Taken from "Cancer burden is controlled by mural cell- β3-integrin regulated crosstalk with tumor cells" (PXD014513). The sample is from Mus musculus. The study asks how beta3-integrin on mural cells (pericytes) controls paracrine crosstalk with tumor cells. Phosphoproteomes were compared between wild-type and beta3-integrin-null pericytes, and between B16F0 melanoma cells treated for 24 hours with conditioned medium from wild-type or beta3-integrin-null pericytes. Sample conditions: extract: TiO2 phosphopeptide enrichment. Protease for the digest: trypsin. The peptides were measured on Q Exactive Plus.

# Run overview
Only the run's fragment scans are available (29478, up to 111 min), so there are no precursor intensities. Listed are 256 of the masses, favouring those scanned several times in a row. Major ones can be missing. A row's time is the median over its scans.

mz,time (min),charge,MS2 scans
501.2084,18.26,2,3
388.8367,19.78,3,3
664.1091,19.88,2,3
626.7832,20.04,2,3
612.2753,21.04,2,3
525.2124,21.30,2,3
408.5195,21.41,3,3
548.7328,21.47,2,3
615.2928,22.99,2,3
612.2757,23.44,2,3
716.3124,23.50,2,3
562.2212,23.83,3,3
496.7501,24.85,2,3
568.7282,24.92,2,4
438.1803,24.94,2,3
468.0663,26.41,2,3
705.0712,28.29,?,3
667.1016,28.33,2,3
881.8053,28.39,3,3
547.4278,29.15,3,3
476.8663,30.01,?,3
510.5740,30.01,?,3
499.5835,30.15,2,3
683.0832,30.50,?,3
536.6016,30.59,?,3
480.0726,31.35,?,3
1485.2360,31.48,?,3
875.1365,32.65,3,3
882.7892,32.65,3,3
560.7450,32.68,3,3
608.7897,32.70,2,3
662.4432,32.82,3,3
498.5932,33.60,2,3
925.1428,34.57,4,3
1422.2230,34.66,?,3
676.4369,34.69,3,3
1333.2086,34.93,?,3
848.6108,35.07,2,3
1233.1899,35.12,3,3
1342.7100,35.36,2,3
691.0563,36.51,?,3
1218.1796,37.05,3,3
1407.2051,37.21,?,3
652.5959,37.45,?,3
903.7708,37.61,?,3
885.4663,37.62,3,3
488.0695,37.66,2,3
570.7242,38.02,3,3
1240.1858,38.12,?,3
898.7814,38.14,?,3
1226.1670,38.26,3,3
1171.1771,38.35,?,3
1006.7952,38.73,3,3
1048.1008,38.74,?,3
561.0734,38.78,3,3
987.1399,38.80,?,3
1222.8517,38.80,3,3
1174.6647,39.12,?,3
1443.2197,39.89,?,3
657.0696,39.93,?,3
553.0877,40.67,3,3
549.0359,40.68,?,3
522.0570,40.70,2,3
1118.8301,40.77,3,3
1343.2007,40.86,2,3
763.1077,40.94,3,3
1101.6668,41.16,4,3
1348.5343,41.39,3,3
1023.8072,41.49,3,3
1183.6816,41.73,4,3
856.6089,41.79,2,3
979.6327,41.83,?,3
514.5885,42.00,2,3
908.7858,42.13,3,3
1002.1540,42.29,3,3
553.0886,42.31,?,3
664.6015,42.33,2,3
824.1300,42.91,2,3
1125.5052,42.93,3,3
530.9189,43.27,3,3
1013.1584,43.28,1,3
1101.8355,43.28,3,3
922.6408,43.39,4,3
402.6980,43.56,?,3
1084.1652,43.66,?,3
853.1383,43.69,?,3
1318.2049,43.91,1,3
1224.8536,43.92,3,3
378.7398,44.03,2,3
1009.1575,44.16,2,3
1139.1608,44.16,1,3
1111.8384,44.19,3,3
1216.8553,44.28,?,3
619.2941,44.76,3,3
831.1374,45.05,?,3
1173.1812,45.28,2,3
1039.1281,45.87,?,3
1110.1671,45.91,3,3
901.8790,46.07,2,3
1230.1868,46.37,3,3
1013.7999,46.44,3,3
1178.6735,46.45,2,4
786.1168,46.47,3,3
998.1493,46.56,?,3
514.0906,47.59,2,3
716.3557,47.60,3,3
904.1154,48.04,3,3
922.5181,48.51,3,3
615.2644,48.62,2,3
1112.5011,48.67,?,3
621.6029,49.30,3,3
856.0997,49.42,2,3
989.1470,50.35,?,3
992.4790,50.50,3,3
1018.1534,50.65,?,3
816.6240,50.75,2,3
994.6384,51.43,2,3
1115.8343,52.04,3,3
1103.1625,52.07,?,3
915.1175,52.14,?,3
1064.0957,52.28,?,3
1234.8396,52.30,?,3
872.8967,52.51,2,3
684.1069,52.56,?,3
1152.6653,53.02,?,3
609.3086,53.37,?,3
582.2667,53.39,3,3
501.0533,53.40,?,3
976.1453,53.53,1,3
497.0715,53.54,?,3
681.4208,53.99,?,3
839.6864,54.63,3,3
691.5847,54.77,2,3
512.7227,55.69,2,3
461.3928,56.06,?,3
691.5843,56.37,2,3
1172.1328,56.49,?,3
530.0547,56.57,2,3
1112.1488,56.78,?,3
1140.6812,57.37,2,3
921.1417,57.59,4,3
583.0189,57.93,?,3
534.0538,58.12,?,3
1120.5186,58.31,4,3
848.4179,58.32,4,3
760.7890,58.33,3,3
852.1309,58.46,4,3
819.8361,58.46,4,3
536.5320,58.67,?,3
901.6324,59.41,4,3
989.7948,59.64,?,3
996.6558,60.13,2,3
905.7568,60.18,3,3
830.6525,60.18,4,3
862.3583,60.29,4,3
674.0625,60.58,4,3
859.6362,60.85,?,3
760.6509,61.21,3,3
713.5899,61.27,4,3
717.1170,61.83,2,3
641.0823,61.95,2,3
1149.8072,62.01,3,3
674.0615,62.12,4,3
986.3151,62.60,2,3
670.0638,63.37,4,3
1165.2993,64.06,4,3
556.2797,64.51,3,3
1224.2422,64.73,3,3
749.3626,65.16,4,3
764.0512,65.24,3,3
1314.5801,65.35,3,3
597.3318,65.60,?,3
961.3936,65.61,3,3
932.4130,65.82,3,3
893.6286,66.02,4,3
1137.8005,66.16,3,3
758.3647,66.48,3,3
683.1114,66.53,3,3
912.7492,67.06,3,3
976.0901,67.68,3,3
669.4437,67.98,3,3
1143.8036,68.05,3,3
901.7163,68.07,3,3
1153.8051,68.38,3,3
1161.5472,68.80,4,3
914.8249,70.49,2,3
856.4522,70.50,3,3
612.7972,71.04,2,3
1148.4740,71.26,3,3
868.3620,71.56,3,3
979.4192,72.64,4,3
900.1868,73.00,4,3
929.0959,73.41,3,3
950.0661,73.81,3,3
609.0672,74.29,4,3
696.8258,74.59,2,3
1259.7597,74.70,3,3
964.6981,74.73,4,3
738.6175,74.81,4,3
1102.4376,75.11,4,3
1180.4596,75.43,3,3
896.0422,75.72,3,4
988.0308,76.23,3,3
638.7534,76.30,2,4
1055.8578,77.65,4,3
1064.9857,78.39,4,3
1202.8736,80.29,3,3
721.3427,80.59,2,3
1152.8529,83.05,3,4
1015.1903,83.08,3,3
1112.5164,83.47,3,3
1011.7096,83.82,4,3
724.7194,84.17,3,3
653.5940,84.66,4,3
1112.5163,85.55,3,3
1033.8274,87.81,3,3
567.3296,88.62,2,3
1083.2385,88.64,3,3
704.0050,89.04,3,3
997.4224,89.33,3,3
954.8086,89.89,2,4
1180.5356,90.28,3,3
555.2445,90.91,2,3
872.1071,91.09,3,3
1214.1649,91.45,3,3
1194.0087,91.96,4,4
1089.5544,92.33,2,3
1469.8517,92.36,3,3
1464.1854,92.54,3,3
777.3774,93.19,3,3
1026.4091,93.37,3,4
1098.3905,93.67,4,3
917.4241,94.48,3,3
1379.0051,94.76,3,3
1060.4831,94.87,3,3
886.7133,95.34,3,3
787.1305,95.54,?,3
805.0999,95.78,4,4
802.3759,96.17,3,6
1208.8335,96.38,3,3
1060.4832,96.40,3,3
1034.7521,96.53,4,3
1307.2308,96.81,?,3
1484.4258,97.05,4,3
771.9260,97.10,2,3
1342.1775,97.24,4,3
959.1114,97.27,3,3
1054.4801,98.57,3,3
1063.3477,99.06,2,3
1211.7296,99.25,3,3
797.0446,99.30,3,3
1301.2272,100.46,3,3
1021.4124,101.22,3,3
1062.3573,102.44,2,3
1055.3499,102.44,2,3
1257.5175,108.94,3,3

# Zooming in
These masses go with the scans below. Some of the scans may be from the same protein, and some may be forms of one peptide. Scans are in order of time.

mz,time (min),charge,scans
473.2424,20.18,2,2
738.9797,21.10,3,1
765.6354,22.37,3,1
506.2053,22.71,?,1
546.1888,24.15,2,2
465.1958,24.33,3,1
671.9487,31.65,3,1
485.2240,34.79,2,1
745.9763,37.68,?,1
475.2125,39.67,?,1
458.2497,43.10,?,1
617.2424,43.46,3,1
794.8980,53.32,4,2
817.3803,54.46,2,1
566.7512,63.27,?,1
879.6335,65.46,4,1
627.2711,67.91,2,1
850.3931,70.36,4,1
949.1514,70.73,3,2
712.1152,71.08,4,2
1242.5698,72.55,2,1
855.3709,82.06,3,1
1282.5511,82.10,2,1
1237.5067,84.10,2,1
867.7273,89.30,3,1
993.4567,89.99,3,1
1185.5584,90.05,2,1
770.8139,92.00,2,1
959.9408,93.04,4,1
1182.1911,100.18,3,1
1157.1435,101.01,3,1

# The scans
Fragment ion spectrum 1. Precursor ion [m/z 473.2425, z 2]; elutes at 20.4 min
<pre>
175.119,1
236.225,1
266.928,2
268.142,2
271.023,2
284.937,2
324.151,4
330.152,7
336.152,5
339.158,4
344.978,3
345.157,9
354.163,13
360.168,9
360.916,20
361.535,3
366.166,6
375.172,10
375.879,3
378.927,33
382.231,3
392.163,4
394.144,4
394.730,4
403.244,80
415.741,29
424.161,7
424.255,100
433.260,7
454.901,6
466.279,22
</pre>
Proposed sequence: not identified

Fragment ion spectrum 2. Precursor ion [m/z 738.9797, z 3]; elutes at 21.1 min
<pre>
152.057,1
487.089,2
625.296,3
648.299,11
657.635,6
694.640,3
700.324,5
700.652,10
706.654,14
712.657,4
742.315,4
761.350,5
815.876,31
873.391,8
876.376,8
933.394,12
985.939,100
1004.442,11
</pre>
Proposed sequence: S(+79.97)SSKDSRPSQAAGDNQGDEAK (prob. 35%); alternatively SS(+79.97)SKDSRPSQAAGDNQGDEAK (prob. 30%); alternatively SSS(+79.97)KDSRPSQAAGDNQGDEAK (prob. 25%)
Protein: Thyroid hormone receptor-associated protein 3 (Thrap3, Q569Z6)
Annotation for the leading candidate: 761.350 is y7, 876.376 is y8, 933.394 is y9, 1004.442 is y10, 815.876 is y16(2+), 873.391 is y17(2+), 625.296 is y18(3+), 985.939 is b20-98(2+)

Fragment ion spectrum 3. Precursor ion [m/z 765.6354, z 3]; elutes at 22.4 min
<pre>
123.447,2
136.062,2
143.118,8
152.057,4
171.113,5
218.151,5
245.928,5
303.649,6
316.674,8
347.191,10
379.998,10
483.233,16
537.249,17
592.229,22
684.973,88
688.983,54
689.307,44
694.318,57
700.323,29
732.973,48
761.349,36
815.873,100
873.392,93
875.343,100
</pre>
Proposed sequence: S(+79.97)S(+79.97)SKDSRPSQAAGDNQGDEAK (prob. 45%); alternatively S(+79.97)SS(+79.97)KDSRPSQAAGDNQGDEAK (prob. 30%); alternatively SS(+79.97)S(+79.97)KDSRPSQAAGDNQGDEAK (prob. 10%)
Protein: Thyroid hormone receptor-associated protein 3 (Thrap3, Q569Z6)
Annotation for the leading candidate: 218.151 is y2, 347.191 is y3, 761.349 is y7, 694.318 is y14(2+), 815.873 is y16(2+), 873.392 is y17(2+), 732.973 is parent-98(3+)

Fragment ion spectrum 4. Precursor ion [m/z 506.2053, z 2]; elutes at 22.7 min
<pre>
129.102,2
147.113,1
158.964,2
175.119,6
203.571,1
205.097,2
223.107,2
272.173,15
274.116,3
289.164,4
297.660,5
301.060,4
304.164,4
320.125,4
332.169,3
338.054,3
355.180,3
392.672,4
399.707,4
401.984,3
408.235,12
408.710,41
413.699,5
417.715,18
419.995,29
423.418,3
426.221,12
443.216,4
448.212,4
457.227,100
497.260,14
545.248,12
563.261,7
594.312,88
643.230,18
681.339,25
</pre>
Proposed sequence: S(+79.97)YSPAHNR (prob. 65%); alternatively SYS(+79.97)PAHNR (prob. 30%)
Protein: Thyroid hormone receptor-associated protein 3 (Thrap3, Q569Z6)
Annotation for the leading candidate: 175.119 is y1, 289.164 is y2, 426.221 is y3, 497.260 is y4, 594.312 is y5, 297.660 is y5(2+), 681.339 is y6, 332.169 is y6-18(2+), 413.699 is y7-18(2+), 320.125 is b3-98

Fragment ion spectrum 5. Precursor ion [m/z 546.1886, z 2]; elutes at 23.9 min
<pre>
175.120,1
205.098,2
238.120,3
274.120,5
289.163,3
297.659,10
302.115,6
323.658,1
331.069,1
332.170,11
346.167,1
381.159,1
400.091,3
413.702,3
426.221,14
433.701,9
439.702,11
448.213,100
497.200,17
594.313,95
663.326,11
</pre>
Proposed sequence: S(+79.97)YS(+79.97)PAHNR (prob. 95%)
Protein: Thyroid hormone receptor-associated protein 3 (Thrap3, Q569Z6)
Annotation: 175.120 is y1, 289.163 is y2, 426.221 is y3, 594.313 is y5, 297.659 is y5(2+), 381.159 is y6(2+), 331.069 is b2, 332.170 is y6-98(2+), 413.702 is y7-98(2+), 400.091 is b3-98, 497.200 is parent-98(2+)

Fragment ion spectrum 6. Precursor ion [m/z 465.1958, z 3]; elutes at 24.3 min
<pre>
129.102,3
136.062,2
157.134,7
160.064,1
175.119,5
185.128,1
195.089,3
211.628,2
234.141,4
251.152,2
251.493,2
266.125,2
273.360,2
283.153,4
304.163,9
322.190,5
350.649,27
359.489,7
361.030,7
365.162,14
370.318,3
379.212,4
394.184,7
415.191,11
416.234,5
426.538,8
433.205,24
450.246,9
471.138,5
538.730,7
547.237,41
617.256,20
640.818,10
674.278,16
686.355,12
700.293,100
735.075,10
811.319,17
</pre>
Proposed sequence: ALHGAQTS(+79.97)DEER (prob. 85%); alternatively ALHGAQT(+79.97)SDEER (prob. 10%)
Protein: SRA stem-loop-interacting RNA-binding protein, mitochondrial (Slirp, Q9D8T7)
Annotation for the leading candidate: 175.119 is y1, 304.163 is y2, 433.205 is y3, 185.128 is b2, 322.190 is b3, 379.212 is b4, 450.246 is b5, 415.191 is y3-18, 617.256 is y5-98, 157.134 is a2, 266.125 is int(HGA), 394.184 is int(HGAQ)

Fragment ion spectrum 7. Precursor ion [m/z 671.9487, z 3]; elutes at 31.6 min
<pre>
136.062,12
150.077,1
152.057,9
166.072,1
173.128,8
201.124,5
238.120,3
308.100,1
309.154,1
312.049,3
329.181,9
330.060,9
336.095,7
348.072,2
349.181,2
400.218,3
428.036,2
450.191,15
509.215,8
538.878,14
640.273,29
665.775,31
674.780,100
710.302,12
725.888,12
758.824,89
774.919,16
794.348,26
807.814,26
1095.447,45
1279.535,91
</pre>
Proposed sequence: SLQAPAS(+79.97)PSSSTSSHC(+57.02)SSR (prob. 98%)
Protein: PALM2-AKAP2 fusion protein (Pakap, O54931)
Annotation: 349.181 is y3, 509.215 is y4, 1095.447 is y10, 1279.535 is y12, 640.273 is y12(2+), 807.814 is y15(2+), 201.124 is b2, 329.181 is b3, 400.218 is b4, 674.780 is y13-98(2+), 710.302 is y14-98(2+), 758.824 is y15-98(2+), 794.348 is y16-98(2+), 173.128 is a2, 336.095 is int(PAS(+79.97))

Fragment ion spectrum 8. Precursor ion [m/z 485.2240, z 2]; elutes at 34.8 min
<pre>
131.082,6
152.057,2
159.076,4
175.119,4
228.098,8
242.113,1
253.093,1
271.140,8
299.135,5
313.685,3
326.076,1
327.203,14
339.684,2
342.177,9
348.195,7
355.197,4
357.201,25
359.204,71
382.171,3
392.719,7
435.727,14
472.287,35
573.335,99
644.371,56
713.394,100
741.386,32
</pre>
Proposed sequence: SAS(+79.97)ATLPSR (prob. 99%)
Protein: Ribosomal oxygenase 1 (Riox1, Q9JJF3)
Annotation: 175.119 is y1, 359.204 is y3, 472.287 is y4, 573.335 is y5, 644.371 is y6, 159.076 is b2, 326.076 is b3, 342.177 is y3-17, 313.685 is y6-18(2+), 713.394 is y7-98, 357.201 is y7-98(2+), 392.719 is y8-98(2+), 228.098 is b3-98, 299.135 is b4-98, 131.082 is a2

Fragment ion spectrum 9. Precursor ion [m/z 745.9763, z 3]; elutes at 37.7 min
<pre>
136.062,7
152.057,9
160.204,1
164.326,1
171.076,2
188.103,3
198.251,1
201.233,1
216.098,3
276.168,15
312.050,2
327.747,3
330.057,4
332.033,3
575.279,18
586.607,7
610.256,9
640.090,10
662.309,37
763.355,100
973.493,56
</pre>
Proposed sequence: NTGGDS(+79.97)KTAPSS(+79.97)PLTSPSDTR (prob. 35%); alternatively NTGGDSKT(+79.97)APSS(+79.97)PLTSPSDTR (prob. 25%); alternatively NTGGDSKTAPS(+79.97)S(+79.97)PLTSPSDTR (prob. 10%); alternatively NTGGDS(+79.97)KT(+79.97)APSSPLTSPSDTR (prob. 5%)
Protein: Testis-expressed protein 2 (Tex2, Q6ZPJ0), if the peptide is right
Annotation for the leading candidate: 276.168 is y2, 575.279 is y5, 662.309 is y6, 763.355 is y7, 973.493 is y9, 216.098 is b2, 188.103 is a2

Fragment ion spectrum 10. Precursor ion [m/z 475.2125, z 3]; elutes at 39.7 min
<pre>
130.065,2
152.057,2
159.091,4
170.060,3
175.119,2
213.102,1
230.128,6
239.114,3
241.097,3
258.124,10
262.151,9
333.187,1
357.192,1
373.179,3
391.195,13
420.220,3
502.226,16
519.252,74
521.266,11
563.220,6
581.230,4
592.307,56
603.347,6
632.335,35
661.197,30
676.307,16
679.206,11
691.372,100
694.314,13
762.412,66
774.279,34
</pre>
Proposed sequence: THS(+79.97)EGSLLQESR (prob. 95%)
Protein: Regulator of G-protein signaling 3 (Rgs3, Q9DC04)
Annotation: 175.119 is y1, 262.151 is y2, 391.195 is y3, 519.252 is y4, 632.335 is y5, 239.114 is b2, 679.206 is b6, 373.179 is y3-18, 502.226 is y4-17, 581.230 is b6-98, 661.197 is b6-18, 694.314 is b7-98, 774.279 is b7-18

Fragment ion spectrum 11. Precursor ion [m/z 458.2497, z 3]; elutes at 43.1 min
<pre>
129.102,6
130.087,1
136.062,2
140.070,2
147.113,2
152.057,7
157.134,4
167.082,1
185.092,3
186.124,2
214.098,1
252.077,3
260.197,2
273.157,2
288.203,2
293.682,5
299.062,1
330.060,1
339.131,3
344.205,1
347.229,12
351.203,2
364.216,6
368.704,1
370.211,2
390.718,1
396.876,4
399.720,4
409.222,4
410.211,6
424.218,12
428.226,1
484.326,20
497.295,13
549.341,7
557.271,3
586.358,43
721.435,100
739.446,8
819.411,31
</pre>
Proposed sequence: AIPSGKPAS(+79.97)PVLR (prob. 90%)
Protein: DNA polymerase alpha catalytic subunit (Pola1, P33609)
Annotation: 288.203 is y2, 484.326 is y4, 819.411 is y7, 410.211 is y7(2+), 396.876 is y11(3+), 721.435 is y7-98, 497.295 is y10-98(2+), 351.203 is b4-18, 157.134 is a2, 167.082 is int(PS-18), 185.092 is int(PS), 186.124 is int(GK), 273.157 is int(SGK), 370.211 is int(PSGK)

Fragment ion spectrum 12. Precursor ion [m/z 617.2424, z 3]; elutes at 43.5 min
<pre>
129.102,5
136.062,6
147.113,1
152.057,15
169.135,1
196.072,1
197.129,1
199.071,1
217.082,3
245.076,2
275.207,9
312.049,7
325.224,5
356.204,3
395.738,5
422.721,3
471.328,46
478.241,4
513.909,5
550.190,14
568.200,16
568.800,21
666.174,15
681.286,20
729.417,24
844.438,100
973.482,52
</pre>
Proposed sequence: GGS(+79.97)S(+79.97)GEELEDEEPVKK (prob. 90%)
Protein: Hepatoma-derived growth factor-related protein 2 (Hdgfl2, Q3UMU9)
Annotation: 147.113 is y1, 275.207 is y2, 471.328 is y4, 729.417 is y6, 844.438 is y7, 422.721 is y7(2+), 973.482 is y8, 129.102 is y1-18, 356.204 is y6-18(2+), 478.241 is y8-18(2+), 666.174 is b7-98, 169.135 is int(PV-28), 197.129 is int(PV), 217.082 is int(ED-28), 245.076 is int(ED), 325.224 is int(PVK)

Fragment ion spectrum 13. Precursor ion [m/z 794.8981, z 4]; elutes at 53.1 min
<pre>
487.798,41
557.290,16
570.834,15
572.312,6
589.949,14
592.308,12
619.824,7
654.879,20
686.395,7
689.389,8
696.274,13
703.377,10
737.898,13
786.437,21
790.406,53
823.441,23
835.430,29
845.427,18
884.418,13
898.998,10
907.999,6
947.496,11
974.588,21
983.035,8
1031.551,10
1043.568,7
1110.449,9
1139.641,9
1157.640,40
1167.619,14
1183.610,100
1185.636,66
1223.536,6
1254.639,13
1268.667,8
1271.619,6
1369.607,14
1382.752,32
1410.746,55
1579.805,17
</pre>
Proposed sequence: VKPPPS(+79.97)PTTEGPSLQPDLAPEEAAGTQRPK selected as M+1 (prob. 50%); alternatively VKPPPSPTTEGPS(+79.97)LQPDLAPEEAAGTQRPK selected as M+1 (prob. 5%)
Protein: PALM2-AKAP2 fusion protein (Pakap, O54931), if the peptide is right
Annotation for the leading candidate: 686.395 is y6, 1183.610 is y11, 592.308 is y11(2+), 1254.639 is y12, 1579.805 is y15, 790.406 is y15(2+), 884.418 is b8, 845.427 is y16-18(2+), 786.437 is b8-98

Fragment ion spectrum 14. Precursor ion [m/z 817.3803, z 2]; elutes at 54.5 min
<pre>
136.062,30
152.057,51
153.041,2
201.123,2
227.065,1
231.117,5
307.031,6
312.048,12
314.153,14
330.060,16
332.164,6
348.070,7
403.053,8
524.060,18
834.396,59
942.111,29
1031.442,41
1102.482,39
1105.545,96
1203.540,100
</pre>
Proposed sequence: VMTVTAVTTTATS(+79.97)DR (prob. 40%); alternatively VMTVTAVTT(+79.97)TATSDR (prob. 20%); alternatively VMTVTAVTTT(+79.97)ATSDR (prob. 10%); alternatively VMTVTAVTTTAT(+79.97)SDR (prob. 10%)
Protein: Hepatoma-derived growth factor-related protein 2 (Hdgfl2, Q3UMU9), if the peptide is right
Annotation for the leading candidate: 1031.442 is y9, 1102.482 is y10, 1203.540 is y11, 231.117 is b2, 332.164 is b3, 834.396 is y8-98, 1105.545 is y11-98, 314.153 is b3-18, 201.123 is int(TV)

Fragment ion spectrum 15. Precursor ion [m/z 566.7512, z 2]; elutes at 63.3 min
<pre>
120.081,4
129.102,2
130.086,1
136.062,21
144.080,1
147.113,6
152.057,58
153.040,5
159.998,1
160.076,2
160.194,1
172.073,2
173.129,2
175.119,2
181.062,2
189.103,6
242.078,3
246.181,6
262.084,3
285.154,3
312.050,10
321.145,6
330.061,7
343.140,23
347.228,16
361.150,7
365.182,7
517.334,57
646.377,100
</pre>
Proposed sequence: DGS(+79.97)FEGLTVK (prob. 99%)
Protein: Tetratricopeptide repeat protein 7A (Ttc7a, Q8BGB2)
Annotation: 147.113 is y1, 246.181 is y2, 347.228 is y3, 517.334 is y5, 646.377 is y6, 129.102 is y1-18, 130.086 is y1-17, 242.078 is b3-98, 120.081 is immonium F

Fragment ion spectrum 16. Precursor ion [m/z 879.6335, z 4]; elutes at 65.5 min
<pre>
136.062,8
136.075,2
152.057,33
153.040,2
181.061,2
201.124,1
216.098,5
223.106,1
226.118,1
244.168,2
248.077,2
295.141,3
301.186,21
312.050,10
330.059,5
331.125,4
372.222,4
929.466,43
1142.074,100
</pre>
Proposed sequence: not identified

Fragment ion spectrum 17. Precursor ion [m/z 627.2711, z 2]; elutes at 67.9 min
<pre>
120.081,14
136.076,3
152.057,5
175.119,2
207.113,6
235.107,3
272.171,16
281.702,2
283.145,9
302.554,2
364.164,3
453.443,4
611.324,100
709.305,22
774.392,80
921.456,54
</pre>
Proposed sequence: FSFYGNVS(+79.97)PR (prob. 99%)
Protein: Signal-induced proliferation-associated 1-like protein 2 (Sipa1l2, Q80TE4)
Annotation: 175.119 is y1, 272.171 is y2, 709.305 is y6, 235.107 is b2, 611.324 is y6-98, 774.392 is y7-98, 921.456 is y8-98, 364.164 is b3-18, 207.113 is a2, 120.081 is immonium F, 136.076 is immonium Y

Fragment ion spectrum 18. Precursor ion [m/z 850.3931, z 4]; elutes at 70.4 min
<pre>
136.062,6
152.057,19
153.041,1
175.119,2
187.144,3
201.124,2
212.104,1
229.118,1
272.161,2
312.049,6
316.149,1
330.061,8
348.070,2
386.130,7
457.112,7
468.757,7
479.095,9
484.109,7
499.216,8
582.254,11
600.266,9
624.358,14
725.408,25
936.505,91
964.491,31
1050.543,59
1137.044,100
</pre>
Proposed sequence: S(+79.97)NSDITISDIDTEDVLDQHAVNPNTGAALHR (prob. 45%); alternatively SNS(+79.97)DITISDIDTEDVLDQHAVNPNTGAALHR (prob. 40%)
Protein: Signal-induced proliferation-associated 1-like protein 2 (Sipa1l2, Q80TE4)
Annotation for the leading candidate: 175.119 is y1, 624.358 is y6, 725.408 is y7, 936.505 is y9, 468.757 is y9(2+), 1050.543 is y10, 964.491 is y18(2+), 1137.044 is y21(2+), 484.109 is b4, 386.130 is b4-98, 499.216 is b5-98, 600.266 is b6-98, 201.124 is int(IS), 212.104 is int(NP), 229.118 is int(DI), 316.149 is int(SDI)

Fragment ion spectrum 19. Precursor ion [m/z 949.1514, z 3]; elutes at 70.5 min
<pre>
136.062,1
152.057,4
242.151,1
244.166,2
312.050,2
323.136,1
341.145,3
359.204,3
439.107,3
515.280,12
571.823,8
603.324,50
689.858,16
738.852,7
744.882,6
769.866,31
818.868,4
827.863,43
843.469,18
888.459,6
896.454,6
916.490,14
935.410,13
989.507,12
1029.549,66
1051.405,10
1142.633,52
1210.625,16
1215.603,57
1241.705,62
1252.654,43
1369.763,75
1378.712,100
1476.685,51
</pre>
Proposed sequence: LIRPEYAWIVQPASGAVSDRPGAS(+79.97)PK (prob. 75%); alternatively LIRPEYAWIVQPASGAVS(+79.97)DRPGASPK (prob. 10%)
Protein: Nuclear pore complex protein Nup160 (Nup160, Q9Z0W3)
Annotation for the leading candidate: 244.166 is y2, 1476.685 is y15, 738.852 is y15(2+), 843.469 is b7, 1029.549 is b8, 515.280 is b8(2+), 1142.633 is b9, 571.823 is b9(2+), 1241.705 is b10, 1369.763 is b11, 896.454 is y9-98, 1210.625 is y13-98, 1378.712 is y15-98, 689.858 is y15-98(2+), 1252.654 is b24-98(2+), 916.490 is parent-98(3+)

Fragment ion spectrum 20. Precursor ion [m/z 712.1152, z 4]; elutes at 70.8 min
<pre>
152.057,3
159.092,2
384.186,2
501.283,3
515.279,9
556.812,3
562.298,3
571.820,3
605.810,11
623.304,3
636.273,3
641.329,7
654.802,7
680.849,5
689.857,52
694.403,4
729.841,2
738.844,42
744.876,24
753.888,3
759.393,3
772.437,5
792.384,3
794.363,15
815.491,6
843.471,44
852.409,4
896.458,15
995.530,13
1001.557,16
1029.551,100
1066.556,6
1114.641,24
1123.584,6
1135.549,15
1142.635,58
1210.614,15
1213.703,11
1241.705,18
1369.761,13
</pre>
Proposed sequence: LIRPEYAWIVQPASGAVSDRPGAS(+79.97)PK (prob. 99%)
Protein: Nuclear pore complex protein Nup160 (Nup160, Q9Z0W3)
Annotation: 636.273 is y6, 792.384 is y7, 654.802 is y13(2+), 738.844 is y15(2+), 852.409 is y17(2+), 772.437 is b6, 843.471 is b7, 1029.551 is b8, 515.279 is b8(2+), 1142.635 is b9, 571.820 is b9(2+), 1241.705 is b10, 1369.761 is b11, 694.403 is y7-98, 896.458 is y9-98, 995.530 is y10-98, 1066.556 is y11-98, 1123.584 is y12-98, 562.298 is y12-98(2+), 1210.614 is y13-98, 605.810 is y13-98(2+), 641.329 is y14-98(2+), 689.857 is y15-98(2+), 729.841 is y15-18(2+), 753.888 is y16-98(2+), 794.363 is y16-17(2+), 1001.557 is a8, 1114.641 is a9, 1213.703 is a10, 384.186 is int(QPAS), 159.092 is immonium W

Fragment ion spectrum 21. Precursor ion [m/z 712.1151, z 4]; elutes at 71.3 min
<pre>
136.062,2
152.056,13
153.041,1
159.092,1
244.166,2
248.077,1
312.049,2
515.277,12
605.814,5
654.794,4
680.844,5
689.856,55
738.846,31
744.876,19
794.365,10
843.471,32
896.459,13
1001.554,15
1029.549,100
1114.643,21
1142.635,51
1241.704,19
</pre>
The same precursor as scan 20. Recurring here: scan 20's b7, b8, b8(2+), b9, b10, y13(2+) and y15(2+).
Proposed sequence: LIRPEYAWIVQPASGAVSDRPGAS(+79.97)PK (prob. 75%); alternatively LIRPEYAWIVQPASGAVS(+79.97)DRPGASPK (prob. 15%)
Protein: Nuclear pore complex protein Nup160 (Nup160, Q9Z0W3)
Annotation for the leading candidate: 244.166 is y2, 654.794 is y13(2+), 738.846 is y15(2+), 843.471 is b7, 1029.549 is b8, 515.277 is b8(2+), 1142.635 is b9, 1241.704 is b10, 896.459 is y9-98, 605.814 is y13-98(2+), 689.856 is y15-98(2+), 794.365 is y16-17(2+), 1001.554 is a8, 1114.643 is a9, 159.092 is immonium W

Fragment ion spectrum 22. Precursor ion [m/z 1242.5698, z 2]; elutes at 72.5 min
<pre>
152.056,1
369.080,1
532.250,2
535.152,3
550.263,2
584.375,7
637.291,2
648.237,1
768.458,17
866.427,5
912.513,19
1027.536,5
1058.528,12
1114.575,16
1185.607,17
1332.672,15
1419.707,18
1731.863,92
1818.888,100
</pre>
Proposed sequence: NSS(+79.97)PSISPNTSFASDGSPSPLGGIK (prob. 70%); alternatively NS(+79.97)SPSISPNTSFASDGSPSPLGGIK (prob. 20%)
Protein: 5'-3' exoribonuclease 2 (Xrn2, Q9DBR1)
Annotation for the leading candidate: 584.375 is y6, 768.458 is y8, 912.513 is y10, 1027.536 is y11, 1114.575 is y12, 1185.607 is y13, 1332.672 is y14, 1419.707 is y15, 1731.863 is y18, 866.427 is y18(2+), 1818.888 is y19, 1058.528 is y22(2+), 369.080 is b3, 535.152 is b5-18, 648.237 is b6-18

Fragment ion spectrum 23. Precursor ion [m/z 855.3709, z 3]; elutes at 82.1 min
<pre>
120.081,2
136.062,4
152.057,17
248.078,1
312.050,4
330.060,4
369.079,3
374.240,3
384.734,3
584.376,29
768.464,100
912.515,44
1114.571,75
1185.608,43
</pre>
Proposed sequence: NSS(+79.97)PSIS(+79.97)PNTSFASDGSPSPLGGIK (prob. 45%); alternatively NS(+79.97)SPSIS(+79.97)PNTSFASDGSPSPLGGIK (prob. 15%); alternatively NSS(+79.97)PS(+79.97)ISPNTSFASDGSPSPLGGIK (prob. 10%); alternatively NSS(+79.97)PSISPNT(+79.97)SFASDGSPSPLGGIK (prob. 5%)
Protein: 5'-3' exoribonuclease 2 (Xrn2, Q9DBR1), if the peptide is right
Annotation for the leading candidate: 374.240 is y4, 584.376 is y6, 768.464 is y8, 384.734 is y8(2+), 912.515 is y10, 1114.571 is y12, 1185.608 is y13, 369.079 is b3, 120.081 is immonium F

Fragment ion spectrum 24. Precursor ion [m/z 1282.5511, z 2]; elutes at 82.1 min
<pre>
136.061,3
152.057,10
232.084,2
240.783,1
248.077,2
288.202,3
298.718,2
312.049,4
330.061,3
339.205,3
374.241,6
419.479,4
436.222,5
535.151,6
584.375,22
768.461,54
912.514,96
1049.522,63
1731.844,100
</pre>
Proposed sequence: NSS(+79.97)PS(+79.97)ISPNTSFASDGSPSPLGGIK (prob. 35%); alternatively NSS(+79.97)PSIS(+79.97)PNTSFASDGSPSPLGGIK (prob. 20%); alternatively NS(+79.97)SPS(+79.97)ISPNTSFASDGSPSPLGGIK (prob. 15%); alternatively NS(+79.97)S(+79.97)PSISPNTSFASDGSPSPLGGIK (prob. 10%)
Protein: 5'-3' exoribonuclease 2 (Xrn2, Q9DBR1), if the peptide is right
Annotation for the leading candidate: 374.241 is y4, 584.375 is y6, 768.461 is y8, 912.514 is y10, 1731.844 is y18, 1049.522 is y22-98(2+), 535.151 is b5-98

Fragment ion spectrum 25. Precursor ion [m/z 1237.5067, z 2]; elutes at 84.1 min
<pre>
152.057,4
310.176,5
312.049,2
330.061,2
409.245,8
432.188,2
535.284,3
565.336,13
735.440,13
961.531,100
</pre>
Proposed sequence: ATYGGLS(+79.97)S(+79.97)EDENEPEGLGVVYK (prob. 15%); alternatively AT(+79.97)YGGLS(+79.97)SEDENEPEGLGVVYK (prob. 15%); alternatively AT(+79.97)YGGLSS(+79.97)EDENEPEGLGVVYK (prob. 15%); alternatively ATY(+79.97)GGLSS(+79.97)EDENEPEGLGVVYK (prob. 5%)
Protein: Ring finger protein 113A1 (Rnf113a1, Q8R3P8), if the peptide is right
Annotation for the leading candidate: 310.176 is y2, 409.245 is y3, 565.336 is y5, 735.440 is y7, 961.531 is y9, 432.188 is b5-18

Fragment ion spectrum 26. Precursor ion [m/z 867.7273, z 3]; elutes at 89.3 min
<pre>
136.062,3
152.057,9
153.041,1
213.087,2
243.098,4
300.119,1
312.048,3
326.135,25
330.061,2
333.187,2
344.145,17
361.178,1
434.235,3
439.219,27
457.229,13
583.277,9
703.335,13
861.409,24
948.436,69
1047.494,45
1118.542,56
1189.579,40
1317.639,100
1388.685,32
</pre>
Proposed sequence: (+42.01)-AETLSGLGDASAAGAAAVSSAAS(+79.97)ETGTR (prob. 85%)
Protein: Scaffold attachment factor B1 (Safb, D3YXK2)
Annotation: 333.187 is y3, 434.235 is y4, 243.098 is b2, 344.145 is b3, 457.229 is b4, 703.335 is y7-98, 861.409 is y9-98, 948.436 is y10-98, 1118.542 is y12-98, 1189.579 is y13-98, 1317.639 is y15-98, 1388.685 is y16-98, 326.135 is b3-18, 439.219 is b4-18, 583.277 is b6-18

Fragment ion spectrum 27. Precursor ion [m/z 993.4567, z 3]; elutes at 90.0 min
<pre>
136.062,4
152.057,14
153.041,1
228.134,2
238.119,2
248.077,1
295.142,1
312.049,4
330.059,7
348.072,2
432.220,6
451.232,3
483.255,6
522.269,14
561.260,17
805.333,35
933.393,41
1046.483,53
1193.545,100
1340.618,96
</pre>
Proposed sequence: APPQQPS(+79.97)PATTPSAVQFFLQEDEGAER (prob. 45%); alternatively APPQQPSPATT(+79.97)PSAVQFFLQEDEGAER (prob. 30%); alternatively APPQQPSPATTPS(+79.97)AVQFFLQEDEGAER (prob. 10%); alternatively APPQQPSPAT(+79.97)TPSAVQFFLQEDEGAER (prob. 5%)
Protein: Anion exchange protein 2 (Slc4a2, P13808)
Annotation for the leading candidate: 432.220 is y4, 561.260 is y5, 805.333 is y7, 933.393 is y8, 1046.483 is y9, 1193.545 is y10, 1340.618 is y11, 522.269 is b5, 228.134 is int(VQ), 295.142 is int(FF), 451.232 is int(PPQQ), 483.255 is int(PSAVQ)

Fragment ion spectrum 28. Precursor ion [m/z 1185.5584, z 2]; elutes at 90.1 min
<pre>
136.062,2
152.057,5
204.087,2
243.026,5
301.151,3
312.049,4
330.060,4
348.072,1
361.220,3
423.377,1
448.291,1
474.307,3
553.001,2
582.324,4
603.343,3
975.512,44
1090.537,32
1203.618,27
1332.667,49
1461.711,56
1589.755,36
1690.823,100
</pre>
Proposed sequence: SVNVS(+79.97)LTQEELDSGLDELSVR (prob. 95%); alternatively S(+79.97)VNVSLTQEELDSGLDELSVR (prob. 5%)
Protein: PALM2-AKAP2 fusion protein (Pakap, O54931)
Annotation for the leading candidate: 361.220 is y3, 474.307 is y4, 603.343 is y5, 975.512 is y9, 1090.537 is y10, 1203.618 is y11, 1332.667 is y12, 1461.711 is y13, 1589.755 is y14, 1690.823 is y15, 301.151 is b3, 582.324 is b6-98

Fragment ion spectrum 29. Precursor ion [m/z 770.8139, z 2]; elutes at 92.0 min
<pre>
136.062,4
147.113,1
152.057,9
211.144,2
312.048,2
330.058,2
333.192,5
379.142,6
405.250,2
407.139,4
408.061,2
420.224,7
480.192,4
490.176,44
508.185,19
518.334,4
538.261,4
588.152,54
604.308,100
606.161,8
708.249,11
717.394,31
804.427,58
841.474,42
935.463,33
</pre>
Proposed sequence: unknown

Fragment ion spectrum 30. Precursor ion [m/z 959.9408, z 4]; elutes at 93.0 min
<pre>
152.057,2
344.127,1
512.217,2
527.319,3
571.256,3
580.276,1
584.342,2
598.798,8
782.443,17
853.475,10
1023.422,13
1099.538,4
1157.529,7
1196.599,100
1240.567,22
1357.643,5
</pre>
Proposed sequence: TSPSSFPS(+79.97)PSTQPPGPSWTATFDTVPMDAPTGPPVSK (prob. 15%); alternatively TS(+79.97)PSSFPSPSTQPPGPSWTATFDTVPMDAPTGPPVSK (prob. 15%)
Protein: Serine/threonine-protein phosphatase 6 regulatory subunit 1 (Ppp6r1, Q7TSI3), if the peptide is right
Annotation for the leading candidate: 527.319 is y5, 584.342 is y6, 782.443 is y8, 853.475 is y9, 1099.538 is y11, 1196.599 is y12, 598.798 is y12(2+), 344.127 is int(PMD), 512.217 is int(PMDAP)

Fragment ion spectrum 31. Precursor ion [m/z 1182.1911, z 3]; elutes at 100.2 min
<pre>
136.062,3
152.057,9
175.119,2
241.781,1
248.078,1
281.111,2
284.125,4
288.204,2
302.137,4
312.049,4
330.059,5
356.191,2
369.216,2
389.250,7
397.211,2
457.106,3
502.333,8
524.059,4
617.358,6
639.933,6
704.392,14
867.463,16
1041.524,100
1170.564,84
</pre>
Proposed sequence: EATIVQQVNFFEEGET(+79.97)EDDLESSYSDITIR (prob. 75%); alternatively EAT(+79.97)IVQQVNFFEEGETEDDLESSYSDITIR (prob. 10%)
Protein: Torsin-1A-interacting protein 1 (Tor1aip1, Q921T2)
Annotation for the leading candidate: 175.119 is y1, 288.204 is y2, 389.250 is y3, 502.333 is y4, 617.358 is y5, 704.392 is y6, 867.463 is y7, 1041.524 is y9, 1170.564 is y10, 302.137 is b3, 284.125 is b3-18, 397.211 is b4-18, 356.191 is int(VQQ)

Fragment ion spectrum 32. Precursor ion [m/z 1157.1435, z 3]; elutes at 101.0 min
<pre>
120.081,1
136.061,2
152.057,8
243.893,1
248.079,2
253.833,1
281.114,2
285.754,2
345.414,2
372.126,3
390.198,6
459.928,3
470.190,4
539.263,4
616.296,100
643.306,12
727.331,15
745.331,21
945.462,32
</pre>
Proposed sequence: DTVNNVDTS(+79.97)SSDFTMLQEMEEASLEPENEK (prob. 15%); alternatively DTVNNVDTSS(+79.97)SDFTMLQEMEEASLEPENEK (prob. 15%); alternatively DTVNNVDTSSS(+79.97)DFTMLQEMEEASLEPENEK (prob. 15%); alternatively DTVNNVDT(+79.97)SSSDFTMLQEMEEASLEPENEK (prob. 10%)
Protein: Scaffold attachment factor B1 (Safb, D3YXK2), if the peptide is right
Annotation for the leading candidate: 390.198 is y3, 616.296 is y5, 745.331 is y6, 945.462 is y8, 643.306 is b6, 727.331 is y6-18, 470.190 is int(EPEN), 120.081 is immonium F

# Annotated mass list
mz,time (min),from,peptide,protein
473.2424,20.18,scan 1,unknown,-
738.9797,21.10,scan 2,S(+79.97)SSKDSRPSQAAGDNQGDEAK (site uncertain),Thrap3
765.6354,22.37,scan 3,S(+79.97)S(+79.97)SKDSRPSQAAGDNQGDEAK (site uncertain),Thrap3
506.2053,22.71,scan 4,S(+79.97)YSPAHNR (site uncertain),Thrap3
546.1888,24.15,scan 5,S(+79.97)YS(+79.97)PAHNR,Thrap3
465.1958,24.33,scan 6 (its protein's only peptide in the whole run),ALHGAQTS(+79.97)DEER (site uncertain),Slirp (rests on one peptide)
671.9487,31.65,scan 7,SLQAPAS(+79.97)PSSSTSSHC(+57.02)SSR,Pakap
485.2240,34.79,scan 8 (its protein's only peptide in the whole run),SAS(+79.97)ATLPSR,Riox1 (rests on one peptide)
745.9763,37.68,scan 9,NTGGDS(+79.97)KTAPSS(+79.97)PLTSPSDTR (only a guess),"Tex2, if the peptide is right"
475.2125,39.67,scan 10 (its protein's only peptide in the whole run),THS(+79.97)EGSLLQESR,Rgs3 (rests on one peptide)
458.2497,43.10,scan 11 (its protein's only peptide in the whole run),AIPSGKPAS(+79.97)PVLR,Pola1 (rests on one peptide)
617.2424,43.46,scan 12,GGS(+79.97)S(+79.97)GEELEDEEPVKK,Hdgfl2
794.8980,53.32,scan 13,VKPPPS(+79.97)PTTEGPSLQPDLAPEEAAGTQRPK selected as M+1 (uncertain),"Pakap, if the peptide is right"
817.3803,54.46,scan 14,VMTVTAVTTTATS(+79.97)DR (only a guess),"Hdgfl2, if the peptide is right"
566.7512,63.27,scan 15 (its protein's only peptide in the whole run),DGS(+79.97)FEGLTVK,Ttc7a (rests on one peptide)
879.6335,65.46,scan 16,unknown,-
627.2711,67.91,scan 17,FSFYGNVS(+79.97)PR,Sipa1l2
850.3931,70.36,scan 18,S(+79.97)NSDITISDIDTEDVLDQHAVNPNTGAALHR (site uncertain),Sipa1l2
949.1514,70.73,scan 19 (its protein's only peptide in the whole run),LIRPEYAWIVQPASGAVSDRPGAS(+79.97)PK (site uncertain),Nup160 (rests on one peptide)
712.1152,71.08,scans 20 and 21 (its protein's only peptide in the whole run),LIRPEYAWIVQPASGAVSDRPGAS(+79.97)PK,Nup160 (rests on one peptide)
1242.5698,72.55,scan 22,NSS(+79.97)PSISPNTSFASDGSPSPLGGIK (site uncertain),Xrn2
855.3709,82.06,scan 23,NSS(+79.97)PSIS(+79.97)PNTSFASDGSPSPLGGIK (only a guess),"Xrn2, if the peptide is right"
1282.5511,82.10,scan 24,NSS(+79.97)PS(+79.97)ISPNTSFASDGSPSPLGGIK (only a guess),"Xrn2, if the peptide is right"
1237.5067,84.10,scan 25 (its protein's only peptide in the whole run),ATYGGLS(+79.97)S(+79.97)EDENEPEGLGVVYK (only a guess),"Rnf113a1, if the peptide is right (rests on one peptide)"
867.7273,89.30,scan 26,(+42.01)-AETLSGLGDASAAGAAAVSSAAS(+79.97)ETGTR,Safb
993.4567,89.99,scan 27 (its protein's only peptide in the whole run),APPQQPS(+79.97)PATTPSAVQFFLQEDEGAER (site uncertain),Slc4a2 (rests on one peptide)
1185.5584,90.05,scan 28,SVNVS(+79.97)LTQEELDSGLDELSVR (site uncertain),Pakap
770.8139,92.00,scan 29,unknown,-
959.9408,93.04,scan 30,TSPSSFPS(+79.97)PSTQPPGPSWTATFDTVPMDAPTGPPVSK (only a guess),"Ppp6r1, if the peptide is right"
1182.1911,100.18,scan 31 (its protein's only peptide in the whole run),EATIVQQVNFFEEGET(+79.97)EDDLESSYSDITIR (site uncertain),Tor1aip1 (rests on one peptide)
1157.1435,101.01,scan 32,DTVNNVDTS(+79.97)SSDFTMLQEMEEASLEPENEK (only a guess),"Safb, if the peptide is right"

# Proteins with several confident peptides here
- Scans 2, 3, 4 and 5: 2 peptides of Thyroid hormone receptor-associated protein 3 (Thrap3, Q569Z6). These scans cover residues 53-60 and 182-202 of its 951 residues.
- Scans 7 and 28: 2 peptides of PALM2-AKAP2 fusion protein (Pakap, O54931). These scans cover residues 342-360 and 678-698 of its 1089 residues. Scan 13 may belong here too.
- Scans 17 and 18: 2 peptides of Signal-induced proliferation-associated 1-like protein 2 (Sipa1l2, Q80TE4). These scans cover residues 161-191 and 1471-1480 of its 1722 residues.